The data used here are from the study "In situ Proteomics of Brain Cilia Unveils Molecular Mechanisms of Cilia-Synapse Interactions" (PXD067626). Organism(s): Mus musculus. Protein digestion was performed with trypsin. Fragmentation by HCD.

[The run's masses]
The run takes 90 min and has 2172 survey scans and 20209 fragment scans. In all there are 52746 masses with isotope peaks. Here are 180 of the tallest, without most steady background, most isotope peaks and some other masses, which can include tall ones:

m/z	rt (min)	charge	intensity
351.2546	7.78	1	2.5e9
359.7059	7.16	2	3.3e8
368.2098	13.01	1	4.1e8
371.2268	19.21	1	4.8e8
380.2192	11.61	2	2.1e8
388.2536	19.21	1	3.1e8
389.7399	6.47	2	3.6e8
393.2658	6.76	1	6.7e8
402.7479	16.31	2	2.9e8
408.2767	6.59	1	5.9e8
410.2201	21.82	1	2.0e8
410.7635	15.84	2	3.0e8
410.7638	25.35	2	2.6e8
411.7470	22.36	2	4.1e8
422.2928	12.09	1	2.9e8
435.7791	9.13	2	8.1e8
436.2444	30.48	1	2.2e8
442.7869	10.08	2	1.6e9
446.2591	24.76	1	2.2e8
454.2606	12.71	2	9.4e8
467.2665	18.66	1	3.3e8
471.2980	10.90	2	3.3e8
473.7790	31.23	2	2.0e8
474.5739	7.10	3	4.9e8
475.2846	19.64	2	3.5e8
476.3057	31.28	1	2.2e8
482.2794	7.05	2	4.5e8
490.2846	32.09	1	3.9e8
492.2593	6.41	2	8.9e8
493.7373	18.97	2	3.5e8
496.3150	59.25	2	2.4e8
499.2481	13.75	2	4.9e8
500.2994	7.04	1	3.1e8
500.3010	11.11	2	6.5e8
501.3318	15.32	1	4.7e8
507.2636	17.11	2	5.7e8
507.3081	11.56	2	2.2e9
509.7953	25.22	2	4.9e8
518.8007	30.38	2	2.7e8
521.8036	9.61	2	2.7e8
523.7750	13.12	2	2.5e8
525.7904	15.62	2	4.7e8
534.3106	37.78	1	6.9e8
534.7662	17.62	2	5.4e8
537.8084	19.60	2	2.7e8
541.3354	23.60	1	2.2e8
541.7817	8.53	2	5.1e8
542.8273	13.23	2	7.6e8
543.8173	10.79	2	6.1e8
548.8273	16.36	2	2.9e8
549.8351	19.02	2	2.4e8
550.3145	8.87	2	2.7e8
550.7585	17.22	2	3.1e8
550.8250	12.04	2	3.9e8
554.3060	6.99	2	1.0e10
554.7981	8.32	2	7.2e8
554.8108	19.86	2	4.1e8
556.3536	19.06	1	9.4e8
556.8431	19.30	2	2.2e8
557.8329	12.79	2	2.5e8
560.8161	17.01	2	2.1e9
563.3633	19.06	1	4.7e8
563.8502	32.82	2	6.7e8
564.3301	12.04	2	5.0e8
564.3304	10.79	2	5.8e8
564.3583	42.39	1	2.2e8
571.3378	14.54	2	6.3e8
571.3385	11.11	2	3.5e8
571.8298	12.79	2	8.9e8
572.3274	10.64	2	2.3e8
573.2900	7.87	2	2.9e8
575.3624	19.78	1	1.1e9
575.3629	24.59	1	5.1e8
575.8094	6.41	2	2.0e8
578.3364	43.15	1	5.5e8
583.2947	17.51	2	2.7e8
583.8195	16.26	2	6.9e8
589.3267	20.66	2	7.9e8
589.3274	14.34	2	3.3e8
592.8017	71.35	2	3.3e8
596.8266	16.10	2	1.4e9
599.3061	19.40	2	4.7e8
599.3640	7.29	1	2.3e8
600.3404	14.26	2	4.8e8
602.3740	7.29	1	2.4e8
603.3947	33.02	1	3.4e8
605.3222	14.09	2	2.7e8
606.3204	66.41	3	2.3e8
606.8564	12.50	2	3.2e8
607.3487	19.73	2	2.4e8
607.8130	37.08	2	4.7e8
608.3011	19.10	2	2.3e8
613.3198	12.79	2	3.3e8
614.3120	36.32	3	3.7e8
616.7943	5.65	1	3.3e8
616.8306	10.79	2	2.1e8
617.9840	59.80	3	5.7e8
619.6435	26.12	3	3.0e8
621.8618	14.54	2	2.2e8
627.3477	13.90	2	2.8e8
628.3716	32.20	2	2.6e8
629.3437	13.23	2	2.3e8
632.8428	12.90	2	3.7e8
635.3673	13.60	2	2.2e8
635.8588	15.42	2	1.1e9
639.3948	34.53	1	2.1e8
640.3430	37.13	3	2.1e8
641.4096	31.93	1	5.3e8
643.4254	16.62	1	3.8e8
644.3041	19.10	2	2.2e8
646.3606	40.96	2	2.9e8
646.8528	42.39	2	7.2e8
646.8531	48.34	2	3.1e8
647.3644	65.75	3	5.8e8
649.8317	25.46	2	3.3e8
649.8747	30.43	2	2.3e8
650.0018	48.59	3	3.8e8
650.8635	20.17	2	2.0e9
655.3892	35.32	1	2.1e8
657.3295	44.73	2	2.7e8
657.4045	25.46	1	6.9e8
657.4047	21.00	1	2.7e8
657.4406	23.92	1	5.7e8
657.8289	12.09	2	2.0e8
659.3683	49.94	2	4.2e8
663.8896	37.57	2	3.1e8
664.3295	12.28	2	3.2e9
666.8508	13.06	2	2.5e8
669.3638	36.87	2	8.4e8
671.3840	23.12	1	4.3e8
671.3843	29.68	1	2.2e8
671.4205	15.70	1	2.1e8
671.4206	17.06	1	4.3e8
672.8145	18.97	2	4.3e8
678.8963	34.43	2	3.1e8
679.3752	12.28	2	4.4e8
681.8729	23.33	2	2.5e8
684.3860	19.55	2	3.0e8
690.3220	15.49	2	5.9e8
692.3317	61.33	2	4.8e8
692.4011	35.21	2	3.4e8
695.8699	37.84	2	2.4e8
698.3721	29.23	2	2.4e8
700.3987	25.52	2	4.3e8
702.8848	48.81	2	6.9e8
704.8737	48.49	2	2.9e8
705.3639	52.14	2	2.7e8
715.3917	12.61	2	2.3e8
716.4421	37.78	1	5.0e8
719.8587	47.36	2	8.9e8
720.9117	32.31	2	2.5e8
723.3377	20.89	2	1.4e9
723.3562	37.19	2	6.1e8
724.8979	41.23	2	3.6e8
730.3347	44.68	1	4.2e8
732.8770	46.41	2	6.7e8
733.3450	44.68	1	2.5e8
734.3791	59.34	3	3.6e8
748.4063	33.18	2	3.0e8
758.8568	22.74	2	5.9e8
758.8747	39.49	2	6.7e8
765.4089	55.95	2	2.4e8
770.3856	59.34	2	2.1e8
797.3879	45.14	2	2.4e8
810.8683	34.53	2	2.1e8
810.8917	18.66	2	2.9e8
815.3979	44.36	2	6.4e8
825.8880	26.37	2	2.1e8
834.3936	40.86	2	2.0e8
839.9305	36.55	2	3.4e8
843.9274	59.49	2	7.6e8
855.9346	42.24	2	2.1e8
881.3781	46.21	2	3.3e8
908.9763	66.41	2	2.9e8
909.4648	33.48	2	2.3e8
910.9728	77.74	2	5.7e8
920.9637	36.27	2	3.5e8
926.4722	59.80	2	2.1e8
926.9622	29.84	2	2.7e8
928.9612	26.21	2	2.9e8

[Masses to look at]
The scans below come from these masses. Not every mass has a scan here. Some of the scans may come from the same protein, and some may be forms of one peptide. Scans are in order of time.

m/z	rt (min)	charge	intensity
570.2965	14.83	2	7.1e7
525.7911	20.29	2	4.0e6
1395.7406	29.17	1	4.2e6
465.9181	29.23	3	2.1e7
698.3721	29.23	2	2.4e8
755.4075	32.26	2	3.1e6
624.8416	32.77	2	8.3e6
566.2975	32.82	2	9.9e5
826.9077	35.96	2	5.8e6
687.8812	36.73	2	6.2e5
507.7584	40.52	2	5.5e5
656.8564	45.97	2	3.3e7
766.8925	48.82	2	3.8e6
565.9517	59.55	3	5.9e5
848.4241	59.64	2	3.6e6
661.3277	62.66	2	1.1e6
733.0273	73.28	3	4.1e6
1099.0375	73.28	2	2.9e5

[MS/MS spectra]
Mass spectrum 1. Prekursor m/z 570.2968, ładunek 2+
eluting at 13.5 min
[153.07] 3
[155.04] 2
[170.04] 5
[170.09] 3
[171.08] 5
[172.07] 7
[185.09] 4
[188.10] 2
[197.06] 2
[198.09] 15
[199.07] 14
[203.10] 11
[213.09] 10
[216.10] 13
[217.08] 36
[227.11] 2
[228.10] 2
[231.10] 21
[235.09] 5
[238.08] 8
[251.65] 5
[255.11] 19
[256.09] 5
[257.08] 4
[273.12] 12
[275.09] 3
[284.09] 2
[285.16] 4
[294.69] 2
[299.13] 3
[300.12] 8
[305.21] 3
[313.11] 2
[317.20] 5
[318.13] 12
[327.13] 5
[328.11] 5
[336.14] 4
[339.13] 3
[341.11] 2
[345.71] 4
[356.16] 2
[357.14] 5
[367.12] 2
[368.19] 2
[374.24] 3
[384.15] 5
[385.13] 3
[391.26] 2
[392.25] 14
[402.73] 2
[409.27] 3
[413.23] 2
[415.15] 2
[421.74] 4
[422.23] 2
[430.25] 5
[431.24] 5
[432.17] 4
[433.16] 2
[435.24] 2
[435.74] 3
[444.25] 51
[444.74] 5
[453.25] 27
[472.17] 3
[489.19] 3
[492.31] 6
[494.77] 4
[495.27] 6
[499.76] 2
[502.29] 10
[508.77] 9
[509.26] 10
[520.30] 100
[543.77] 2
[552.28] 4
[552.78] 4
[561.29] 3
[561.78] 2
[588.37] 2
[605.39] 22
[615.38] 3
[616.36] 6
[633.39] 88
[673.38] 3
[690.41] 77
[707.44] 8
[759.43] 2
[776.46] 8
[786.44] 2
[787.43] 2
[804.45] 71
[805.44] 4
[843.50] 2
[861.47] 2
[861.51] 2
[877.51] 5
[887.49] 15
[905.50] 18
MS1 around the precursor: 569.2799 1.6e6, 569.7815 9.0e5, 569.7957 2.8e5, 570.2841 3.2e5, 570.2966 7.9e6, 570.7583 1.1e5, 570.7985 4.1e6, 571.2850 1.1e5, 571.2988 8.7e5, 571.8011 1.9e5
Match: [+304.2071]-SQIGNTES, almost certain
Fragment ions: [(235.09, "y2"), (336.14, "y3"), (392.25, "b1"), (520.30, "b2"), (633.39, "b3"), (690.41, "b4"), (804.45, "b5"), (905.50, "b6"), (217.08, "y2-H2O"), (318.13, "y3-H2O"), (432.17, "y4-H2O"), (433.16, "y4-NH3"), (489.19, "y5-H2O"), (502.29, "b2-H2O"), (615.38, "b3-H2O"), (616.36, "b3-NH3"), (673.38, "b4-NH3"), (786.44, "b5-H2O"), (787.43, "b5-NH3"), (887.49, "b6-H2O"), (492.31, "a2"), (605.39, "a3"), (776.46, "a5"), (877.51, "a6"), (561.29, "prec-H2O(2+)"), (561.78, "prec-NH3(2+)"), (172.07, "GN internal"), (188.10, "NT-CO internal"), (198.09, "NT-H2O internal"), (203.10, "TE-CO internal"), (213.09, "TE-H2O internal"), (216.10, "NT internal"), (231.10, "TE internal"), (255.11, "GNT-H2O internal"), (273.12, "GNT internal"), (285.16, "IGN internal"), (305.21, "tag ion")]

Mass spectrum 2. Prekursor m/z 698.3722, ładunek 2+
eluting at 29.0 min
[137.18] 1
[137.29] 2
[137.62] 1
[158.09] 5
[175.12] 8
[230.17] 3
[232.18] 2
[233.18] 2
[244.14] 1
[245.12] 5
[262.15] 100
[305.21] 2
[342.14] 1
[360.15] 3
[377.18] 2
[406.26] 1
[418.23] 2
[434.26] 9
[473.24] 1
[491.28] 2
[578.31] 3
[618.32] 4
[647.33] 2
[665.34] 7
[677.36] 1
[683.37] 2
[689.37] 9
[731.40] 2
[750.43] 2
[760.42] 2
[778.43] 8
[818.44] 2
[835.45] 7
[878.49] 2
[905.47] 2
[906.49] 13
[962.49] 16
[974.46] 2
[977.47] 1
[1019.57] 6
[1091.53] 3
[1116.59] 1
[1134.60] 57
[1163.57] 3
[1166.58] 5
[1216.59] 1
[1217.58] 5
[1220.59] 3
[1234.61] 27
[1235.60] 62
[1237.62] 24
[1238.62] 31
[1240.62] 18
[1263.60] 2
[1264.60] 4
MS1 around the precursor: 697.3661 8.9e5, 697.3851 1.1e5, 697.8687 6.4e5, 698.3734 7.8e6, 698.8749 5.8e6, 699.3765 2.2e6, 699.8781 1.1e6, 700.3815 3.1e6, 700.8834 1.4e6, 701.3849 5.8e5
Match: [+304.2071]-EGSSIGAIDSR, almost certain
Fragment ions: [(175.12, "y1"), (262.15, "y2"), (377.18, "y3"), (618.32, "y6"), (731.40, "y7"), (818.44, "y8"), (905.47, "y9"), (962.49, "y10"), (434.26, "b1"), (491.28, "b2"), (578.31, "b3"), (665.34, "b4"), (778.43, "b5"), (835.45, "b6"), (906.49, "b7"), (1019.57, "b8"), (1134.60, "b9"), (158.09, "y1-NH3"), (244.14, "y2-H2O"), (245.12, "y2-NH3"), (360.15, "y3-NH3"), (473.24, "y4-NH3"), (647.33, "b4-H2O"), (760.42, "b5-H2O"), (1116.59, "b9-H2O"), (406.26, "a1"), (750.43, "a5"), (878.49, "a7"), (689.37, "prec-H2O(2+)"), (305.21, "tag ion")]

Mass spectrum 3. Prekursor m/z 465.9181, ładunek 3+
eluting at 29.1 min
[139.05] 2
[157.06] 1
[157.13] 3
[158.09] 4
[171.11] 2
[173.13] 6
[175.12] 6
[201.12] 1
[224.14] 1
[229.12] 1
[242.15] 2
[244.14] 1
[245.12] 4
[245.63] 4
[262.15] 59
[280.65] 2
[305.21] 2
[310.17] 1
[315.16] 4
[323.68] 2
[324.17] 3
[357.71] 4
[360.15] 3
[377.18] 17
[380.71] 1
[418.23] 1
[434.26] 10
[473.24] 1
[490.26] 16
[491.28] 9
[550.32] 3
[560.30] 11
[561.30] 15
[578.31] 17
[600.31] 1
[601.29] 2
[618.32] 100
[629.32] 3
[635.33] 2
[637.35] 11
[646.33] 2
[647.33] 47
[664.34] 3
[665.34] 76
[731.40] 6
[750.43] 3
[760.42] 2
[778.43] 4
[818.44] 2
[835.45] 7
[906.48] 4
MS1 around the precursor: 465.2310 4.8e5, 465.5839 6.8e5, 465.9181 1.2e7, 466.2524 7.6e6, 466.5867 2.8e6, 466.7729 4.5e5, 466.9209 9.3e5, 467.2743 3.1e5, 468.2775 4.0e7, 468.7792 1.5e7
The same neutral mass as scan 2, in a different charge state and at about the same time. Shared peaks include that scan's b6, b7, y1, y2, y3, y6, y7 and y8.
Match: [+304.2071]-EGSSIGAIDSR, almost certain
Fragment ions: [(175.12, "y1"), (262.15, "y2"), (377.18, "y3"), (490.26, "y4"), (245.63, "y4(2+)"), (561.30, "y5"), (618.32, "y6"), (731.40, "y7"), (818.44, "y8"), (434.26, "b1"), (491.28, "b2"), (578.31, "b3"), (665.34, "b4"), (778.43, "b5"), (835.45, "b6"), (906.48, "b7"), (158.09, "y1-NH3"), (244.14, "y2-H2O"), (245.12, "y2-NH3"), (360.15, "y3-NH3"), (473.24, "y4-NH3"), (600.31, "y6-H2O"), (601.29, "y6-NH3"), (560.30, "b3-H2O"), (647.33, "b4-H2O"), (760.42, "b5-H2O"), (550.32, "a3"), (637.35, "a4"), (750.43, "a5"), (171.11, "IG internal"), (173.13, "SI-CO internal"), (201.12, "SI internal"), (229.12, "ID internal"), (242.15, "IGA internal"), (305.21, "tag ion")]

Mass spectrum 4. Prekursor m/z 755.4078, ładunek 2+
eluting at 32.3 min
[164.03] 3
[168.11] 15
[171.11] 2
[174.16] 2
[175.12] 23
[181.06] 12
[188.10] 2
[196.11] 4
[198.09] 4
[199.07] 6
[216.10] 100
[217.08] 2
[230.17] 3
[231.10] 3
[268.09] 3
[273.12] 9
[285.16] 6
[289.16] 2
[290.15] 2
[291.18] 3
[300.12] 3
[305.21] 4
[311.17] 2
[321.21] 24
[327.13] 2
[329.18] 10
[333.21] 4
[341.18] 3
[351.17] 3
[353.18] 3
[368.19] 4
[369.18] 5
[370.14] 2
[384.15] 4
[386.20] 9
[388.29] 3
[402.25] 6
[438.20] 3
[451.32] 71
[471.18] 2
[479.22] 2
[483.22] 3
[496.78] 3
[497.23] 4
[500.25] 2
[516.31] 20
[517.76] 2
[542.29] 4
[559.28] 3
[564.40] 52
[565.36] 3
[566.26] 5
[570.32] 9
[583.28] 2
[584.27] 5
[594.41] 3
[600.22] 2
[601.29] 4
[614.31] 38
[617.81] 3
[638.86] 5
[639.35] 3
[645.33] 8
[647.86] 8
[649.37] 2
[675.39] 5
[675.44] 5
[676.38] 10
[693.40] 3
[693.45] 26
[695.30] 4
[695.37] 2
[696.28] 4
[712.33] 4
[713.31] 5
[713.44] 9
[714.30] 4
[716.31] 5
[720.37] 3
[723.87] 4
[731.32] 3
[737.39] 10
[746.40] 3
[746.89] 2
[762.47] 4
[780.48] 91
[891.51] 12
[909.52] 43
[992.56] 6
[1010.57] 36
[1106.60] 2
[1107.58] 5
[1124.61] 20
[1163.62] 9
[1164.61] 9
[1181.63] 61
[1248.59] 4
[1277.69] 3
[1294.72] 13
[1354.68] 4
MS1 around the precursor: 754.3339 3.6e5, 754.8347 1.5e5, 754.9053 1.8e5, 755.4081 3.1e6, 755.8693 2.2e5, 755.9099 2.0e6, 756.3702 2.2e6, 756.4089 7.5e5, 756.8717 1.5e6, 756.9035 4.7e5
Match: SQIGNTESELK[+304.2071], almost certain
Fragment ions: [(451.32, "y1"), (564.40, "y2"), (693.45, "y3"), (780.48, "y4"), (909.52, "y5"), (1010.57, "y6"), (1124.61, "y7"), (1181.63, "y8"), (1294.72, "y9"), (647.86, "y9(2+)"), (216.10, "b2"), (329.18, "b3"), (386.20, "b4"), (500.25, "b5"), (601.29, "b6"), (675.44, "y3-H2O"), (762.47, "y4-H2O"), (891.51, "y5-H2O"), (992.56, "y6-H2O"), (496.78, "y6-H2O(2+)"), (1106.60, "y7-H2O"), (1107.58, "y7-NH3"), (1163.62, "y8-H2O"), (1164.61, "y8-NH3"), (1277.69, "y9-NH3"), (638.86, "y9-H2O(2+)"), (639.35, "y9-NH3(2+)"), (198.09, "b2-H2O"), (199.07, "b2-NH3"), (311.17, "b3-H2O"), (368.19, "b4-H2O"), (369.18, "b4-NH3"), (483.22, "b5-NH3"), (583.28, "b6-H2O"), (584.27, "b6-NH3"), (712.33, "b7-H2O"), (713.31, "b7-NH3"), (188.10, "a2"), (746.40, "prec-H2O(2+)"), (746.89, "prec-NH3(2+)"), (171.11, "IG internal"), (217.08, "ES internal"), (231.10, "TE internal"), (273.12, "GNT internal"), (285.16, "IGN internal"), (305.21, "tag ion")]

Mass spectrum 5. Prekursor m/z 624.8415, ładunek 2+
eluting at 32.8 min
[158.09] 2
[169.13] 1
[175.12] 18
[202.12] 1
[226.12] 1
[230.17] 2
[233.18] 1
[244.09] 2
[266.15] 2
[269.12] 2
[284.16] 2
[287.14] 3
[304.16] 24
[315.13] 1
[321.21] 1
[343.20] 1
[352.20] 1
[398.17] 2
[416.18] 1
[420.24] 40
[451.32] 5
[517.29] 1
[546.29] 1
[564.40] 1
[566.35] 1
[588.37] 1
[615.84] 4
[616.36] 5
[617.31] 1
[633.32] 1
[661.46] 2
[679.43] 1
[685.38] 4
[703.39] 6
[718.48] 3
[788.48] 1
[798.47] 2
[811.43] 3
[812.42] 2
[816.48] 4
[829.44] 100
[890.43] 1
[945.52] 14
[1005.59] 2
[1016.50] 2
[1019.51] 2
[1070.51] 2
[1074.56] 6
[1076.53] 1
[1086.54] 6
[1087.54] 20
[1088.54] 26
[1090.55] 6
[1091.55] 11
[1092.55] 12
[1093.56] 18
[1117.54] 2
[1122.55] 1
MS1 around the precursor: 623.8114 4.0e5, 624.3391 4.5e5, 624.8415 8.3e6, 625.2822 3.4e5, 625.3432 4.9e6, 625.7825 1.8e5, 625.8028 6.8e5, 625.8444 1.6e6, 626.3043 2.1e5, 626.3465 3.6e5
Match: [+304.2071]-DPVSIEER, almost certain
Fragment ions: [(175.12, "y1"), (304.16, "y2"), (546.29, "y4"), (633.32, "y5"), (829.44, "y7"), (420.24, "b1"), (517.29, "b2"), (616.36, "b3"), (703.39, "b4"), (816.48, "b5"), (945.52, "b6"), (1074.56, "b7"), (158.09, "y1-NH3"), (287.14, "y2-NH3"), (416.18, "y3-NH3"), (811.43, "y7-H2O"), (812.42, "y7-NH3"), (685.38, "b4-H2O"), (798.47, "b5-H2O"), (588.37, "a3"), (788.48, "a5"), (615.84, "prec-H2O(2+)"), (266.15, "PVS-H2O internal"), (284.16, "PVS internal")]

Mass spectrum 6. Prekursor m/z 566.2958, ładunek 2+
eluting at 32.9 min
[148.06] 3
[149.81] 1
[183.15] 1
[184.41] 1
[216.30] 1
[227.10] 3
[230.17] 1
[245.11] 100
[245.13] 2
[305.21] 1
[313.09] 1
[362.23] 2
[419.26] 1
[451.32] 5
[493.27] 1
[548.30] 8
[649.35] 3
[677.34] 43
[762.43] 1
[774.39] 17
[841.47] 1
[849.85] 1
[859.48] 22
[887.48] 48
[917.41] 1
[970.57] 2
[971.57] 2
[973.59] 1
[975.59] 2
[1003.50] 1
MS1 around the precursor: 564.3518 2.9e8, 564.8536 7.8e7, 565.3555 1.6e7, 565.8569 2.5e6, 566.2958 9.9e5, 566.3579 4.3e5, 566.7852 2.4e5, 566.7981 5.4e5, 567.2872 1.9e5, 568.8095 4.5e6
Match: [+304.2071]-GGEEPLPE, almost certain
Fragment ions: [(148.06, "y1"), (245.11, "y2"), (362.23, "b1"), (419.26, "b2"), (548.30, "b3"), (677.34, "b4"), (774.39, "b5"), (887.48, "b6"), (227.10, "y2-H2O"), (649.35, "a4"), (859.48, "a6"), (305.21, "tag ion")]

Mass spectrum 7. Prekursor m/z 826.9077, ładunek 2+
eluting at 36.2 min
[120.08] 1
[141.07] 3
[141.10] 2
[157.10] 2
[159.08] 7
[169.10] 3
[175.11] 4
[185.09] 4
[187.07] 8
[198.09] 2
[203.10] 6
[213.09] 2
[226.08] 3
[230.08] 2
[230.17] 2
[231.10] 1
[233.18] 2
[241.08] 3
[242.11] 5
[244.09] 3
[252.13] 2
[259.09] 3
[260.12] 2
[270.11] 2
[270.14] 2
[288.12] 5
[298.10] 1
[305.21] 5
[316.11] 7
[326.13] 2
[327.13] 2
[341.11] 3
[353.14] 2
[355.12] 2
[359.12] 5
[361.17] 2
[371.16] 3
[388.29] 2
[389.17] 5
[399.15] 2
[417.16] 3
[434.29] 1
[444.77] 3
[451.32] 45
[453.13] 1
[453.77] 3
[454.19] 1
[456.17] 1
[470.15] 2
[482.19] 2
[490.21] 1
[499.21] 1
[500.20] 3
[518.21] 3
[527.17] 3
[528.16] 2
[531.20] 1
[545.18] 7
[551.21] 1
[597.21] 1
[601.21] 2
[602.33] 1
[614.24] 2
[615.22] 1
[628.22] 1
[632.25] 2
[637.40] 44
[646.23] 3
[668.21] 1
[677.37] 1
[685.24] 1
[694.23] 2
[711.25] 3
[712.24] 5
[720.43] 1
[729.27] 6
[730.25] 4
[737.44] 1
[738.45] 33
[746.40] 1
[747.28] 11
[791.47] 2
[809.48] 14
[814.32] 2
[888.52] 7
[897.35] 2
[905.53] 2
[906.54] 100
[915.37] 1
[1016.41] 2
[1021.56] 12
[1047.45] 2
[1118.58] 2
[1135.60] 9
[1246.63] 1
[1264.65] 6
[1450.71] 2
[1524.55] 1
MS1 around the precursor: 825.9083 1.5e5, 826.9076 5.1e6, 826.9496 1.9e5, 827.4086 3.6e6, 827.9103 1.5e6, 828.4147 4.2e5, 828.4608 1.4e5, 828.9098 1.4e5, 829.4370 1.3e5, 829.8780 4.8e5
Match: TTGEENDPATWK[+304.2071], almost certain
Fragment ions: [(451.32, "y1"), (637.40, "y2"), (738.45, "y3"), (809.48, "y4"), (906.54, "y5"), (1021.56, "y6"), (1135.60, "y7"), (1264.65, "y8"), (1450.71, "y10"), (203.10, "b2"), (260.12, "b3"), (389.17, "b4"), (518.21, "b5"), (632.25, "b6"), (747.28, "b7"), (915.37, "b9"), (1016.41, "b10"), (434.29, "y1-NH3"), (720.43, "y3-H2O"), (791.47, "y4-H2O"), (888.52, "y5-H2O"), (1118.58, "y7-NH3"), (1246.63, "y8-H2O"), (185.09, "b2-H2O"), (242.11, "b3-H2O"), (371.16, "b4-H2O"), (500.20, "b5-H2O"), (614.24, "b6-H2O"), (615.22, "b6-NH3"), (729.27, "b7-H2O"), (730.25, "b7-NH3"), (897.35, "b9-H2O"), (175.11, "a2"), (361.17, "a4"), (490.21, "a5"), (141.07, "TG-H2O internal"), (141.10, "PA-CO internal"), (159.08, "TG internal"), (169.10, "PA internal"), (187.07, "GE internal"), (213.09, "DP internal"), (226.08, "EN-H2O internal"), (230.08, "ND internal"), (231.10, "EE-CO internal"), (241.08, "EE-H2O internal"), (244.09, "EN internal"), (252.13, "PAT-H2O internal"), (259.09, "EE internal"), (270.11, "TGE-H2O internal"), (270.14, "PAT internal"), (288.12, "TGE internal"), (298.10, "GEE-H2O internal"), (316.11, "GEE internal"), (327.13, "NDP internal"), (341.11, "END-H2O internal"), (359.12, "END internal"), (417.16, "TGEE internal"), (456.17, "ENDP internal"), (305.21, "tag ion")]

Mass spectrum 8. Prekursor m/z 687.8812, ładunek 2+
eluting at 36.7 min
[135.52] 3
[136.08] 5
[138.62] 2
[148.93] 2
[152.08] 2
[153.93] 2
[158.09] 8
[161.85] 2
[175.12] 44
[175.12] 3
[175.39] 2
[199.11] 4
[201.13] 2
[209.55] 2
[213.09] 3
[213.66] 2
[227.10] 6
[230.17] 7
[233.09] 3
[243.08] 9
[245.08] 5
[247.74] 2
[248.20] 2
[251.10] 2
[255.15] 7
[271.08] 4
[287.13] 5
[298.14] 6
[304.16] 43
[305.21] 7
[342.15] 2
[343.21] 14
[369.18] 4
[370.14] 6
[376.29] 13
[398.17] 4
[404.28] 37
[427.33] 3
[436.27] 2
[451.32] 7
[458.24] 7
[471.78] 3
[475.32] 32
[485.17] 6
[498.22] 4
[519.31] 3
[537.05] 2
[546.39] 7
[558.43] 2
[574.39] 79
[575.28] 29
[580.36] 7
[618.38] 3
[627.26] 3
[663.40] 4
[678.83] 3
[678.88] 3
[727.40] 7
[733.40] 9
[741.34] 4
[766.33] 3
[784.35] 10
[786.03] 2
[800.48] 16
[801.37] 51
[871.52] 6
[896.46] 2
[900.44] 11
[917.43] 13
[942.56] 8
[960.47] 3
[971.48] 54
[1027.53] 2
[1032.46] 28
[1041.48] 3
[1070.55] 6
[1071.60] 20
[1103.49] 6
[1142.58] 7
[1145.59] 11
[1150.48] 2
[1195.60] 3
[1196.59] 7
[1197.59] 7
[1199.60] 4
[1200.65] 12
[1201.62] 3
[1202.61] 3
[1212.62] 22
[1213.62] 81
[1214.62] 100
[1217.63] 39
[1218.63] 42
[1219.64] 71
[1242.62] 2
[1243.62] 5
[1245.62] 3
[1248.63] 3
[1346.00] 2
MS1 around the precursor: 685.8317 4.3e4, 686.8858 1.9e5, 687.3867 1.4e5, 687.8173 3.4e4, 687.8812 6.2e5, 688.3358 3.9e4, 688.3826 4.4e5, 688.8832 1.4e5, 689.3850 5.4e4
Match: [+304.2071]-VAVPEAAEER, almost certain
Fragment ions: [(175.12, "y1"), (304.16, "y2"), (575.28, "y5"), (801.37, "y7"), (900.44, "y8"), (971.48, "y9"), (404.28, "b1"), (475.32, "b2"), (574.39, "b3"), (800.48, "b5"), (871.52, "b6"), (942.56, "b7"), (1071.60, "b8"), (1200.65, "b9"), (158.09, "y1-NH3"), (287.13, "y2-NH3"), (784.35, "y7-NH3"), (376.29, "a1"), (546.39, "a3"), (678.88, "prec-H2O(2+)"), (199.11, "PE-CO internal"), (227.10, "PE internal"), (298.14, "PEA internal"), (369.18, "PEAA internal"), (498.22, "PEAAE internal"), (627.26, "PEAAEE internal"), (305.21, "tag ion")]

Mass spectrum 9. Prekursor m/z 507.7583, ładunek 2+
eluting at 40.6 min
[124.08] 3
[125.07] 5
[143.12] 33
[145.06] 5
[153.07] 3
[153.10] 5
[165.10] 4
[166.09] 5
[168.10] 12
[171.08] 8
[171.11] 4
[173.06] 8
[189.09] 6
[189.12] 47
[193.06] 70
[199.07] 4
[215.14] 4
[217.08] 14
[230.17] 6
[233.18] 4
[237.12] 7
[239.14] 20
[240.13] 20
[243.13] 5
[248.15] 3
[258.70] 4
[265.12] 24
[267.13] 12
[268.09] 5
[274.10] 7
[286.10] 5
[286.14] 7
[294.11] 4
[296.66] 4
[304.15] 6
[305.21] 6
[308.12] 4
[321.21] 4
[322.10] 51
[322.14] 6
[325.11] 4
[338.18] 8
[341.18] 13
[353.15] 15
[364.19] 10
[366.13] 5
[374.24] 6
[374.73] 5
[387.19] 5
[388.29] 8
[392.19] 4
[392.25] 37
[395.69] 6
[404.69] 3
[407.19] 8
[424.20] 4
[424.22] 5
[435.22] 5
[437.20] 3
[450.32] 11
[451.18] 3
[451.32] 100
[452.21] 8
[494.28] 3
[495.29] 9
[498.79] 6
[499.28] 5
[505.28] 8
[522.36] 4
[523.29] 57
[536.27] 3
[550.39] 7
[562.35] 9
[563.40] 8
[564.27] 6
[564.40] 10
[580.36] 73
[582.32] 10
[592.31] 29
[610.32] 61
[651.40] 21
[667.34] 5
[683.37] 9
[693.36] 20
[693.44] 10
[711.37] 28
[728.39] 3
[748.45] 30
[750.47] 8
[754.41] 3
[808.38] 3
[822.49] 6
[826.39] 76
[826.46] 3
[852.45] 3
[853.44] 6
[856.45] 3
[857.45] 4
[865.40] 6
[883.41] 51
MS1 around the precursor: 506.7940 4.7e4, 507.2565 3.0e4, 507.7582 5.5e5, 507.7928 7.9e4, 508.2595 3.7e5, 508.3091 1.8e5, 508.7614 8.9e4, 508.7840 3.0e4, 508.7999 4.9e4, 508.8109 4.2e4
Match: [+304.2071]-SMSTDGL, almost certain
Fragment ions: [(189.12, "y2"), (304.15, "y3"), (392.25, "b1"), (523.29, "b2"), (610.32, "b3"), (711.37, "b4"), (826.39, "b5"), (883.41, "b6"), (171.11, "y2-H2O"), (286.14, "y3-H2O"), (387.19, "y4-H2O"), (505.28, "b2-H2O"), (592.31, "b3-H2O"), (693.36, "b4-H2O"), (808.38, "b5-H2O"), (865.40, "b6-H2O"), (495.29, "a2"), (582.32, "a3"), (683.37, "a4"), (274.10, "TDG internal"), (305.21, "tag ion")]

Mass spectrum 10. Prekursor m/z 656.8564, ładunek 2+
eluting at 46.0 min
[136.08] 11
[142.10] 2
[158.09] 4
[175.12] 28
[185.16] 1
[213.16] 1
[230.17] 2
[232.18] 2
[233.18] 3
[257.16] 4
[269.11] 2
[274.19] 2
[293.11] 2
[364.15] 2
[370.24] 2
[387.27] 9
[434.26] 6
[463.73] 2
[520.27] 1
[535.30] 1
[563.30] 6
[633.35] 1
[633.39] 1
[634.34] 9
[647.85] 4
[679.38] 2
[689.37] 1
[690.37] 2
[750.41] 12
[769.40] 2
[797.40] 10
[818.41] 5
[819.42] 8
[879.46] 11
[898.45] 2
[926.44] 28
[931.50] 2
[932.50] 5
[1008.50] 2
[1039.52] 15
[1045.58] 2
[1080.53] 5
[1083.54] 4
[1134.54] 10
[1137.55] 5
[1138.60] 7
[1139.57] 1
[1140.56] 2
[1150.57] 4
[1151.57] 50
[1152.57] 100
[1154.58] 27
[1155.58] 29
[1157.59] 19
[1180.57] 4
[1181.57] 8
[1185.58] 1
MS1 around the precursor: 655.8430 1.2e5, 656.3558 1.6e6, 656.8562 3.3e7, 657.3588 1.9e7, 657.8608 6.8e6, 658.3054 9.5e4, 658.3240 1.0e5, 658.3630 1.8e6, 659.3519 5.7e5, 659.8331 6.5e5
Match: [+304.2071]-EEAYELVR, almost certain
Fragment ions: [(175.12, "y1"), (274.19, "y2"), (387.27, "y3"), (679.38, "y5"), (750.41, "y6"), (879.46, "y7"), (434.26, "b1"), (563.30, "b2"), (634.34, "b3"), (797.40, "b4"), (926.44, "b5"), (1039.52, "b6"), (1138.60, "b7"), (158.09, "y1-NH3"), (257.16, "y2-NH3"), (370.24, "y3-NH3"), (535.30, "a2"), (769.40, "a4"), (898.45, "a5"), (647.85, "prec-H2O(2+)"), (364.15, "EAY internal"), (136.08, "Imm-Y")]

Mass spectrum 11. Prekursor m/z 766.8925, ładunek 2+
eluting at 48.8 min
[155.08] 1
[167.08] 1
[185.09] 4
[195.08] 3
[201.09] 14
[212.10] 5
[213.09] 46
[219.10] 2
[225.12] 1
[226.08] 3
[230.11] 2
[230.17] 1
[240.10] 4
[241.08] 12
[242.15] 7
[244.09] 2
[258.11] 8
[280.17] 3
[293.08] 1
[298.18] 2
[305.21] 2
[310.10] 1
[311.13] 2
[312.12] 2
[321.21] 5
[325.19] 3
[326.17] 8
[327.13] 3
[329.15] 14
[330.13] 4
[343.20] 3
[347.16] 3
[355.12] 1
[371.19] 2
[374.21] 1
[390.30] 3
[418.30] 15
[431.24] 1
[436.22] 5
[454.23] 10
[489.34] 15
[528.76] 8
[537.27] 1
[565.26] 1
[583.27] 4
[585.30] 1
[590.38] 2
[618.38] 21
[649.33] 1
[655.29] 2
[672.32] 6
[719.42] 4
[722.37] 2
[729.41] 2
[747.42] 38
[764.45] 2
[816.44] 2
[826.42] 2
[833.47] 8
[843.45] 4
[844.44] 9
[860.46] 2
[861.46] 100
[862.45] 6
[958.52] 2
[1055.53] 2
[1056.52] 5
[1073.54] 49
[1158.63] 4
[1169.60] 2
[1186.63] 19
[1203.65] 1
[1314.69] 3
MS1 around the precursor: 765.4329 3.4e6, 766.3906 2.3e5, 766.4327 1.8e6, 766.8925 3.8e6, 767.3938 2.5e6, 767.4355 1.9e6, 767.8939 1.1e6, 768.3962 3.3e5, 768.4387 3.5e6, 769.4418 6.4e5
Match: [+304.2071]-LAEENPDLQEA, almost certain
Fragment ions: [(219.10, "y2"), (347.16, "y3"), (672.32, "y6"), (418.30, "b1"), (489.34, "b2"), (618.38, "b3"), (747.42, "b4"), (861.46, "b5"), (958.52, "b6"), (1073.54, "b7"), (1186.63, "b8"), (1314.69, "b9"), (201.09, "y2-H2O"), (329.15, "y3-H2O"), (330.13, "y3-NH3"), (655.29, "y6-NH3"), (729.41, "b4-H2O"), (843.45, "b5-H2O"), (844.44, "b5-NH3"), (1055.53, "b7-H2O"), (1056.52, "b7-NH3"), (1169.60, "b8-NH3"), (390.30, "a1"), (590.38, "a3"), (719.42, "a4"), (833.47, "a5"), (1158.63, "a8"), (185.09, "PD-CO internal"), (212.10, "NP internal"), (213.09, "PD internal"), (226.08, "EN-H2O internal"), (230.11, "QE-CO internal"), (240.10, "QE-H2O internal"), (242.15, "LQ internal"), (244.09, "EN internal"), (258.11, "QE internal"), (326.17, "PDL internal"), (327.13, "NPD internal"), (371.19, "LQE internal"), (454.23, "PDLQ internal"), (583.27, "PDLQE internal"), (305.21, "tag ion")]

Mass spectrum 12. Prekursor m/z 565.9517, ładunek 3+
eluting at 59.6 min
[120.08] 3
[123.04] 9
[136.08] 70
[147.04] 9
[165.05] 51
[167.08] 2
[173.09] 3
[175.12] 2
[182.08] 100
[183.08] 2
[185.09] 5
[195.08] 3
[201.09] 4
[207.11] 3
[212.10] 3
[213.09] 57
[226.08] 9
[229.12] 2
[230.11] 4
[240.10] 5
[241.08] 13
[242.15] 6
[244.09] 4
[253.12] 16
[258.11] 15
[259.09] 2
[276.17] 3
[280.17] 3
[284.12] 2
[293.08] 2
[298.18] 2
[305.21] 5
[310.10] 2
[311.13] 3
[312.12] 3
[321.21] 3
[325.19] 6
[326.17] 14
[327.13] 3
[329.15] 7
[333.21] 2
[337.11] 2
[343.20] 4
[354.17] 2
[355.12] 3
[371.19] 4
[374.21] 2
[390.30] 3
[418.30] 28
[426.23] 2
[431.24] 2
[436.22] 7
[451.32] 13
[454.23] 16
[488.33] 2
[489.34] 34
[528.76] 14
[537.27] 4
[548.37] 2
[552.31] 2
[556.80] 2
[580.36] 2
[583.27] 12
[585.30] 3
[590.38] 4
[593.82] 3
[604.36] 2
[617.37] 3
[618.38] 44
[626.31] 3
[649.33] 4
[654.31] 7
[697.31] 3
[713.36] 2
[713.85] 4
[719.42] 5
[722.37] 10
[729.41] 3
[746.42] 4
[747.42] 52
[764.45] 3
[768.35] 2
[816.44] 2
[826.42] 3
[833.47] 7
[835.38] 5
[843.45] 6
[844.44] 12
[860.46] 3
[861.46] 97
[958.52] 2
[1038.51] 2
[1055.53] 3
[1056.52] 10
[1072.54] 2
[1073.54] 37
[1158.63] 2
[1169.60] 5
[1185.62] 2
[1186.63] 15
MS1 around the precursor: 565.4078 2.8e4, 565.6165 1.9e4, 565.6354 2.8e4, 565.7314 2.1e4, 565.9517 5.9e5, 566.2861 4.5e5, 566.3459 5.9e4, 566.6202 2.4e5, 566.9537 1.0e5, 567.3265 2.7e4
Relative to scan 11, this peptide measures about 163.06 Da heavier. Shared peaks include that scan's b1, b2, b3, b4, b5, b6, b7 and b8. Shifted by that mass: scan 11's y6 to 835.38 (y7 here).
Match: [+304.2071]-LAEENPDLQEAY, almost certain
Fragment ions: [(182.08, "y1"), (253.12, "y2"), (835.38, "y7"), (418.30, "b1"), (489.34, "b2"), (618.38, "b3"), (747.42, "b4"), (861.46, "b5"), (958.52, "b6"), (1073.54, "b7"), (1186.63, "b8"), (729.41, "b4-H2O"), (843.45, "b5-H2O"), (844.44, "b5-NH3"), (1055.53, "b7-H2O"), (1056.52, "b7-NH3"), (1169.60, "b8-NH3"), (390.30, "a1"), (590.38, "a3"), (719.42, "a4"), (833.47, "a5"), (1158.63, "a8"), (173.09, "AE-CO internal"), (183.08, "AE-H2O internal"), (185.09, "PD-CO internal"), (201.09, "AE internal"), (212.10, "NP internal"), (213.09, "PD internal"), (226.08, "EN-H2O internal"), (229.12, "DL internal"), (230.11, "QE-CO internal"), (240.10, "QE-H2O internal"), (241.08, "EE-H2O internal"), (242.15, "LQ internal"), (244.09, "EN internal"), (258.11, "QE internal"), (259.09, "EE internal"), (311.13, "QEA-H2O internal"), (326.17, "PDL internal"), (327.13, "NPD internal"), (329.15, "QEA internal"), (371.19, "LQE internal"), (454.23, "PDLQ internal"), (583.27, "PDLQE internal"), (654.31, "PDLQEA internal"), (136.08, "Imm-Y"), (305.21, "tag ion")]

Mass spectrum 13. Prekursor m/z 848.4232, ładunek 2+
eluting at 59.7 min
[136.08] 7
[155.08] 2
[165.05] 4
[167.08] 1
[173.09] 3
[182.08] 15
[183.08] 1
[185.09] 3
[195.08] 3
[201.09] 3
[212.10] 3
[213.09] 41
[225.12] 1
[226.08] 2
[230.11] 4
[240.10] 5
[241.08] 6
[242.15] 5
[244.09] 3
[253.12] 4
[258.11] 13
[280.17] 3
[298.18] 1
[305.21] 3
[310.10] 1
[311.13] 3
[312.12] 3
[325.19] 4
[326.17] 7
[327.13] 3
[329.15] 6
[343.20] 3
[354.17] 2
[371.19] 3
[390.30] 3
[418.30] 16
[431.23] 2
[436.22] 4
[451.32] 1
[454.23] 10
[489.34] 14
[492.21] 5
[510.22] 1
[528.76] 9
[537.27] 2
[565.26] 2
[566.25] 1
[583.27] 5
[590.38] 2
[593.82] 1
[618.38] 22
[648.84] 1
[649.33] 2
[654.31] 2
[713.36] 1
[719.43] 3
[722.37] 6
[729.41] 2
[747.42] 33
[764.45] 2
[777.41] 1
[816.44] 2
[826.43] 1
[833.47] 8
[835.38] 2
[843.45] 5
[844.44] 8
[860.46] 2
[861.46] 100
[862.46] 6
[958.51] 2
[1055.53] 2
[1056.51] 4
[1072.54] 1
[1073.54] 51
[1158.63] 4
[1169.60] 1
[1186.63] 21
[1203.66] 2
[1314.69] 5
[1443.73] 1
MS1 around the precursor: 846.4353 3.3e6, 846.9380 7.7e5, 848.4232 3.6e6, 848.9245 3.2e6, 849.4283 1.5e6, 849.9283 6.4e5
The same neutral mass as scan 12, at another charge and at about the same time. The peaks in common include that scan's b4, b5, b6, b7, b8, y1, y2 and y7.
Match: [+304.2071]-LAEENPDLQEAY, almost certain
Fragment ions: [(182.08, "y1"), (253.12, "y2"), (510.22, "y4"), (835.38, "y7"), (418.30, "b1"), (489.34, "b2"), (618.38, "b3"), (747.42, "b4"), (861.46, "b5"), (958.51, "b6"), (1073.54, "b7"), (1186.63, "b8"), (1314.69, "b9"), (1443.73, "b10"), (492.21, "y4-H2O"), (729.41, "b4-H2O"), (843.45, "b5-H2O"), (844.44, "b5-NH3"), (1055.53, "b7-H2O"), (1056.51, "b7-NH3"), (1169.60, "b8-NH3"), (390.30, "a1"), (590.38, "a3"), (719.43, "a4"), (833.47, "a5"), (1158.63, "a8"), (173.09, "AE-CO internal"), (183.08, "AE-H2O internal"), (185.09, "PD-CO internal"), (201.09, "AE internal"), (212.10, "NP internal"), (213.09, "PD internal"), (226.08, "EN-H2O internal"), (230.11, "QE-CO internal"), (240.10, "QE-H2O internal"), (242.15, "LQ internal"), (244.09, "EN internal"), (258.11, "QE internal"), (311.13, "QEA-H2O internal"), (326.17, "PDL internal"), (327.13, "NPD internal"), (329.15, "QEA internal"), (371.19, "LQE internal"), (454.23, "PDLQ internal"), (583.27, "PDLQE internal"), (654.31, "PDLQEA internal"), (136.08, "Imm-Y"), (305.21, "tag ion")]

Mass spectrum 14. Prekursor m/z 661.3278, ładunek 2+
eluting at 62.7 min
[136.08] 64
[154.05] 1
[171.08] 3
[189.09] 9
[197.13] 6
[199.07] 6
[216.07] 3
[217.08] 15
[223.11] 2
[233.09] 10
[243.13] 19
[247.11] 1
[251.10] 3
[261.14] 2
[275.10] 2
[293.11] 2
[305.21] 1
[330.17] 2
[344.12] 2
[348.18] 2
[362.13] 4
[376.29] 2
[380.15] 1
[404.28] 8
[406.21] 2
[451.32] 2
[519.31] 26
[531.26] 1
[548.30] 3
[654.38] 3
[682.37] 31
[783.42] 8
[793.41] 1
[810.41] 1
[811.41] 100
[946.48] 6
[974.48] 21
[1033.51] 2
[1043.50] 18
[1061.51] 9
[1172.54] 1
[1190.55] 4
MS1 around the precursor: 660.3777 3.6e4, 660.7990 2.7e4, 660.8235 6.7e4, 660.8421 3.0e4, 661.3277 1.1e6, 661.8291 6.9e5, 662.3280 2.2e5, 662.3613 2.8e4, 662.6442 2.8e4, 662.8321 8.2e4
Match: [+304.2071]-VDYEYSEL, almost certain
Fragment ions: [(261.14, "y2"), (348.18, "y3"), (404.28, "b1"), (519.31, "b2"), (682.37, "b3"), (811.41, "b4"), (974.48, "b5"), (1061.51, "b6"), (1190.55, "b7"), (243.13, "y2-H2O"), (330.17, "y3-H2O"), (793.41, "b4-H2O"), (1043.50, "b6-H2O"), (1172.54, "b7-H2O"), (376.29, "a1"), (654.38, "a3"), (783.42, "a4"), (946.48, "a5"), (1033.51, "a6"), (189.09, "SE-CO internal"), (199.07, "SE-H2O internal"), (217.08, "SE internal"), (223.11, "YS-CO internal"), (233.09, "YS-H2O internal"), (251.10, "YS internal"), (275.10, "YE-H2O internal"), (293.11, "YE internal"), (362.13, "EYS-H2O internal"), (380.15, "EYS internal"), (136.08, "Imm-Y"), (305.21, "tag ion")]

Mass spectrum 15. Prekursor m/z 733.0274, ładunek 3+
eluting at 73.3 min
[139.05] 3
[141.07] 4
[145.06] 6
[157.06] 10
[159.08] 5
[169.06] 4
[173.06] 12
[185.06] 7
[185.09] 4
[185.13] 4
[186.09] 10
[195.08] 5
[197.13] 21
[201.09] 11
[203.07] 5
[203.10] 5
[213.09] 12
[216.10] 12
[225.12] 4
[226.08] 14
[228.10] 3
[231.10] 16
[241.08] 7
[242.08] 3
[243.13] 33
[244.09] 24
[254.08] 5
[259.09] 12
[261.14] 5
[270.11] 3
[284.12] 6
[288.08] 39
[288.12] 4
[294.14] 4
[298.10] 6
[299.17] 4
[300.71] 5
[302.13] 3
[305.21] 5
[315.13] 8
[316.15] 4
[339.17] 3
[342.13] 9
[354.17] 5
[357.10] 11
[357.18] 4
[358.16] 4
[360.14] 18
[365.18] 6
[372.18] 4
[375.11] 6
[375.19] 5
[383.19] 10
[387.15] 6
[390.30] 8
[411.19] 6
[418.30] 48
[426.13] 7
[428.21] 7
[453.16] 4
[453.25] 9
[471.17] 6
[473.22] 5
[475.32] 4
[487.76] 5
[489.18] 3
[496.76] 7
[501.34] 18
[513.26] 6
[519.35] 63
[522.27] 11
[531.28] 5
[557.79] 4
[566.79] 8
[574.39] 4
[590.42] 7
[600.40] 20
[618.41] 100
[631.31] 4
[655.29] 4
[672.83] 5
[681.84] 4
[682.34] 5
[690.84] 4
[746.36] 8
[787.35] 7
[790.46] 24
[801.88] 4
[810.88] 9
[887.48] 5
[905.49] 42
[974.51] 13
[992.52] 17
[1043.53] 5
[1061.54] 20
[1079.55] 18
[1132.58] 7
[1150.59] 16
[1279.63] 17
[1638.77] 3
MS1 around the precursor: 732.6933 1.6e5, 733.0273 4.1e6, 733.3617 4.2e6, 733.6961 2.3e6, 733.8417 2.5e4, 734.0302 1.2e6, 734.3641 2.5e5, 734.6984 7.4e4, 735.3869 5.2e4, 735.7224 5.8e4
Match: [+304.2071]-ITVN[+0.9840]GDSSAETEELANEI, highly likely
Fragment ions: [(261.14, "y2"), (375.19, "y3"), (418.30, "b1"), (519.35, "b2"), (618.41, "b3"), (790.46, "b5"), (905.49, "b6"), (992.52, "b7"), (1079.55, "b8"), (1150.59, "b9"), (1279.63, "b10"), (1638.77, "b13"), (243.13, "y2-H2O"), (357.18, "y3-H2O"), (358.16, "y3-NH3"), (428.21, "y4-H2O"), (501.34, "b2-H2O"), (600.40, "b3-H2O"), (887.48, "b6-H2O"), (974.51, "b7-H2O"), (1061.54, "b8-H2O"), (1132.58, "b9-H2O"), (390.30, "a1"), (590.42, "a3"), (141.07, "SA-H2O internal"), (145.06, "N[+0.9840]G-CO internal"), (159.08, "SA internal"), (173.06, "N[+0.9840]G internal"), (185.06, "DS-H2O internal"), (185.13, "LA internal"), (186.09, "AN internal"), (201.09, "AE internal"), (203.07, "DS internal"), (203.10, "ET-CO internal"), (213.09, "ET-H2O internal"), (216.10, "NE-CO internal"), (226.08, "NE-H2O internal"), (231.10, "ET internal"), (241.08, "EE-H2O internal"), (244.09, "NE internal"), (259.09, "EE internal"), (270.11, "SAE-H2O internal"), (284.12, "AET-H2O internal"), (288.08, "N[+0.9840]GD internal"), (288.12, "SAE internal"), (299.17, "LAN internal"), (302.13, "AET internal"), (315.13, "ANE internal"), (316.15, "TVN[+0.9840] internal"), (342.13, "ETE-H2O internal"), (354.17, "EEL-H2O internal"), (360.14, "ETE internal"), (372.18, "EEL internal"), (375.11, "N[+0.9840]GDS internal"), (387.15, "VN[+0.9840]GD internal"), (473.22, "TEEL internal"), (489.18, "ETEE internal"), (305.21, "tag ion")]

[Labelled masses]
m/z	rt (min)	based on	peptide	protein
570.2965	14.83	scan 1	[+304.2071]-SQIGNTES	Gdap1
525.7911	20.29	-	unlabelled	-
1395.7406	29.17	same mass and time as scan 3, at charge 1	[+304.2071]-EGSSIGAIDSR	Cs
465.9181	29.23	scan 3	[+304.2071]-EGSSIGAIDSR	Cs
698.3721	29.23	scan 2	[+304.2071]-EGSSIGAIDSR	Cs
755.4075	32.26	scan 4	SQIGNTESELK[+304.2071]	Gdap1
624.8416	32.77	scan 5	[+304.2071]-DPVSIEER	Eif3b
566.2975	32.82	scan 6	[+304.2071]-GGEEPLPE	Cs
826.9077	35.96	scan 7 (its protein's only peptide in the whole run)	TTGEENDPATWK[+304.2071]	Dnm1l (rests on one peptide)
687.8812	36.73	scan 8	[+304.2071]-VAVPEAAEER	Eif3b
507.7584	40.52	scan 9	[+304.2071]-SMSTDGL	Cs
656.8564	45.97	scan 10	[+304.2071]-EEAYELVR	Naa15
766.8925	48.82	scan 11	[+304.2071]-LAEENPDLQEA	Gdap1
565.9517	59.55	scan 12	[+304.2071]-LAEENPDLQEAY	Gdap1
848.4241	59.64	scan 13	[+304.2071]-LAEENPDLQEAY	Gdap1
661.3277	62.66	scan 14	[+304.2071]-VDYEYSEL	Naa15
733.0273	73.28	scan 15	[+304.2071]-ITVN[+0.9840]GDSSAETEELANEI	Naa15
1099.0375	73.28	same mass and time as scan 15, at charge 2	[+304.2071]-ITVN[+0.9840]GDSSAETEELANEI	Naa15

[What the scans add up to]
- Scans 1, 4, 11, 12 and 13: 4 peptides of Ganglioside-induced differentiation-associated protein 1 (Gdap1, O88741). These scans cover residues 162-172 and 174-185 of its 358 residues.
- Scans 2, 3, 6 and 9: 3 peptides of Citrate synthase, mitochondrial (Cs, Q9CZU6). These scans cover residues 110-117, 223-233 and 451-457 of its 464 residues.
- Scans 5 and 8: 2 peptides of Eukaryotic translation initiation factor 3 subunit B (Eif3b, Q8JZQ9). These scans cover residues 7-16 and 314-321 of its 803 residues.
- Scans 10, 14 and 15: 3 peptides of N-alpha-acetyltransferase 15, NatA auxiliary subunit (Naa15, Q80UM3). These scans cover residues 63-70, 185-192 and 848-865 of its 865 residues.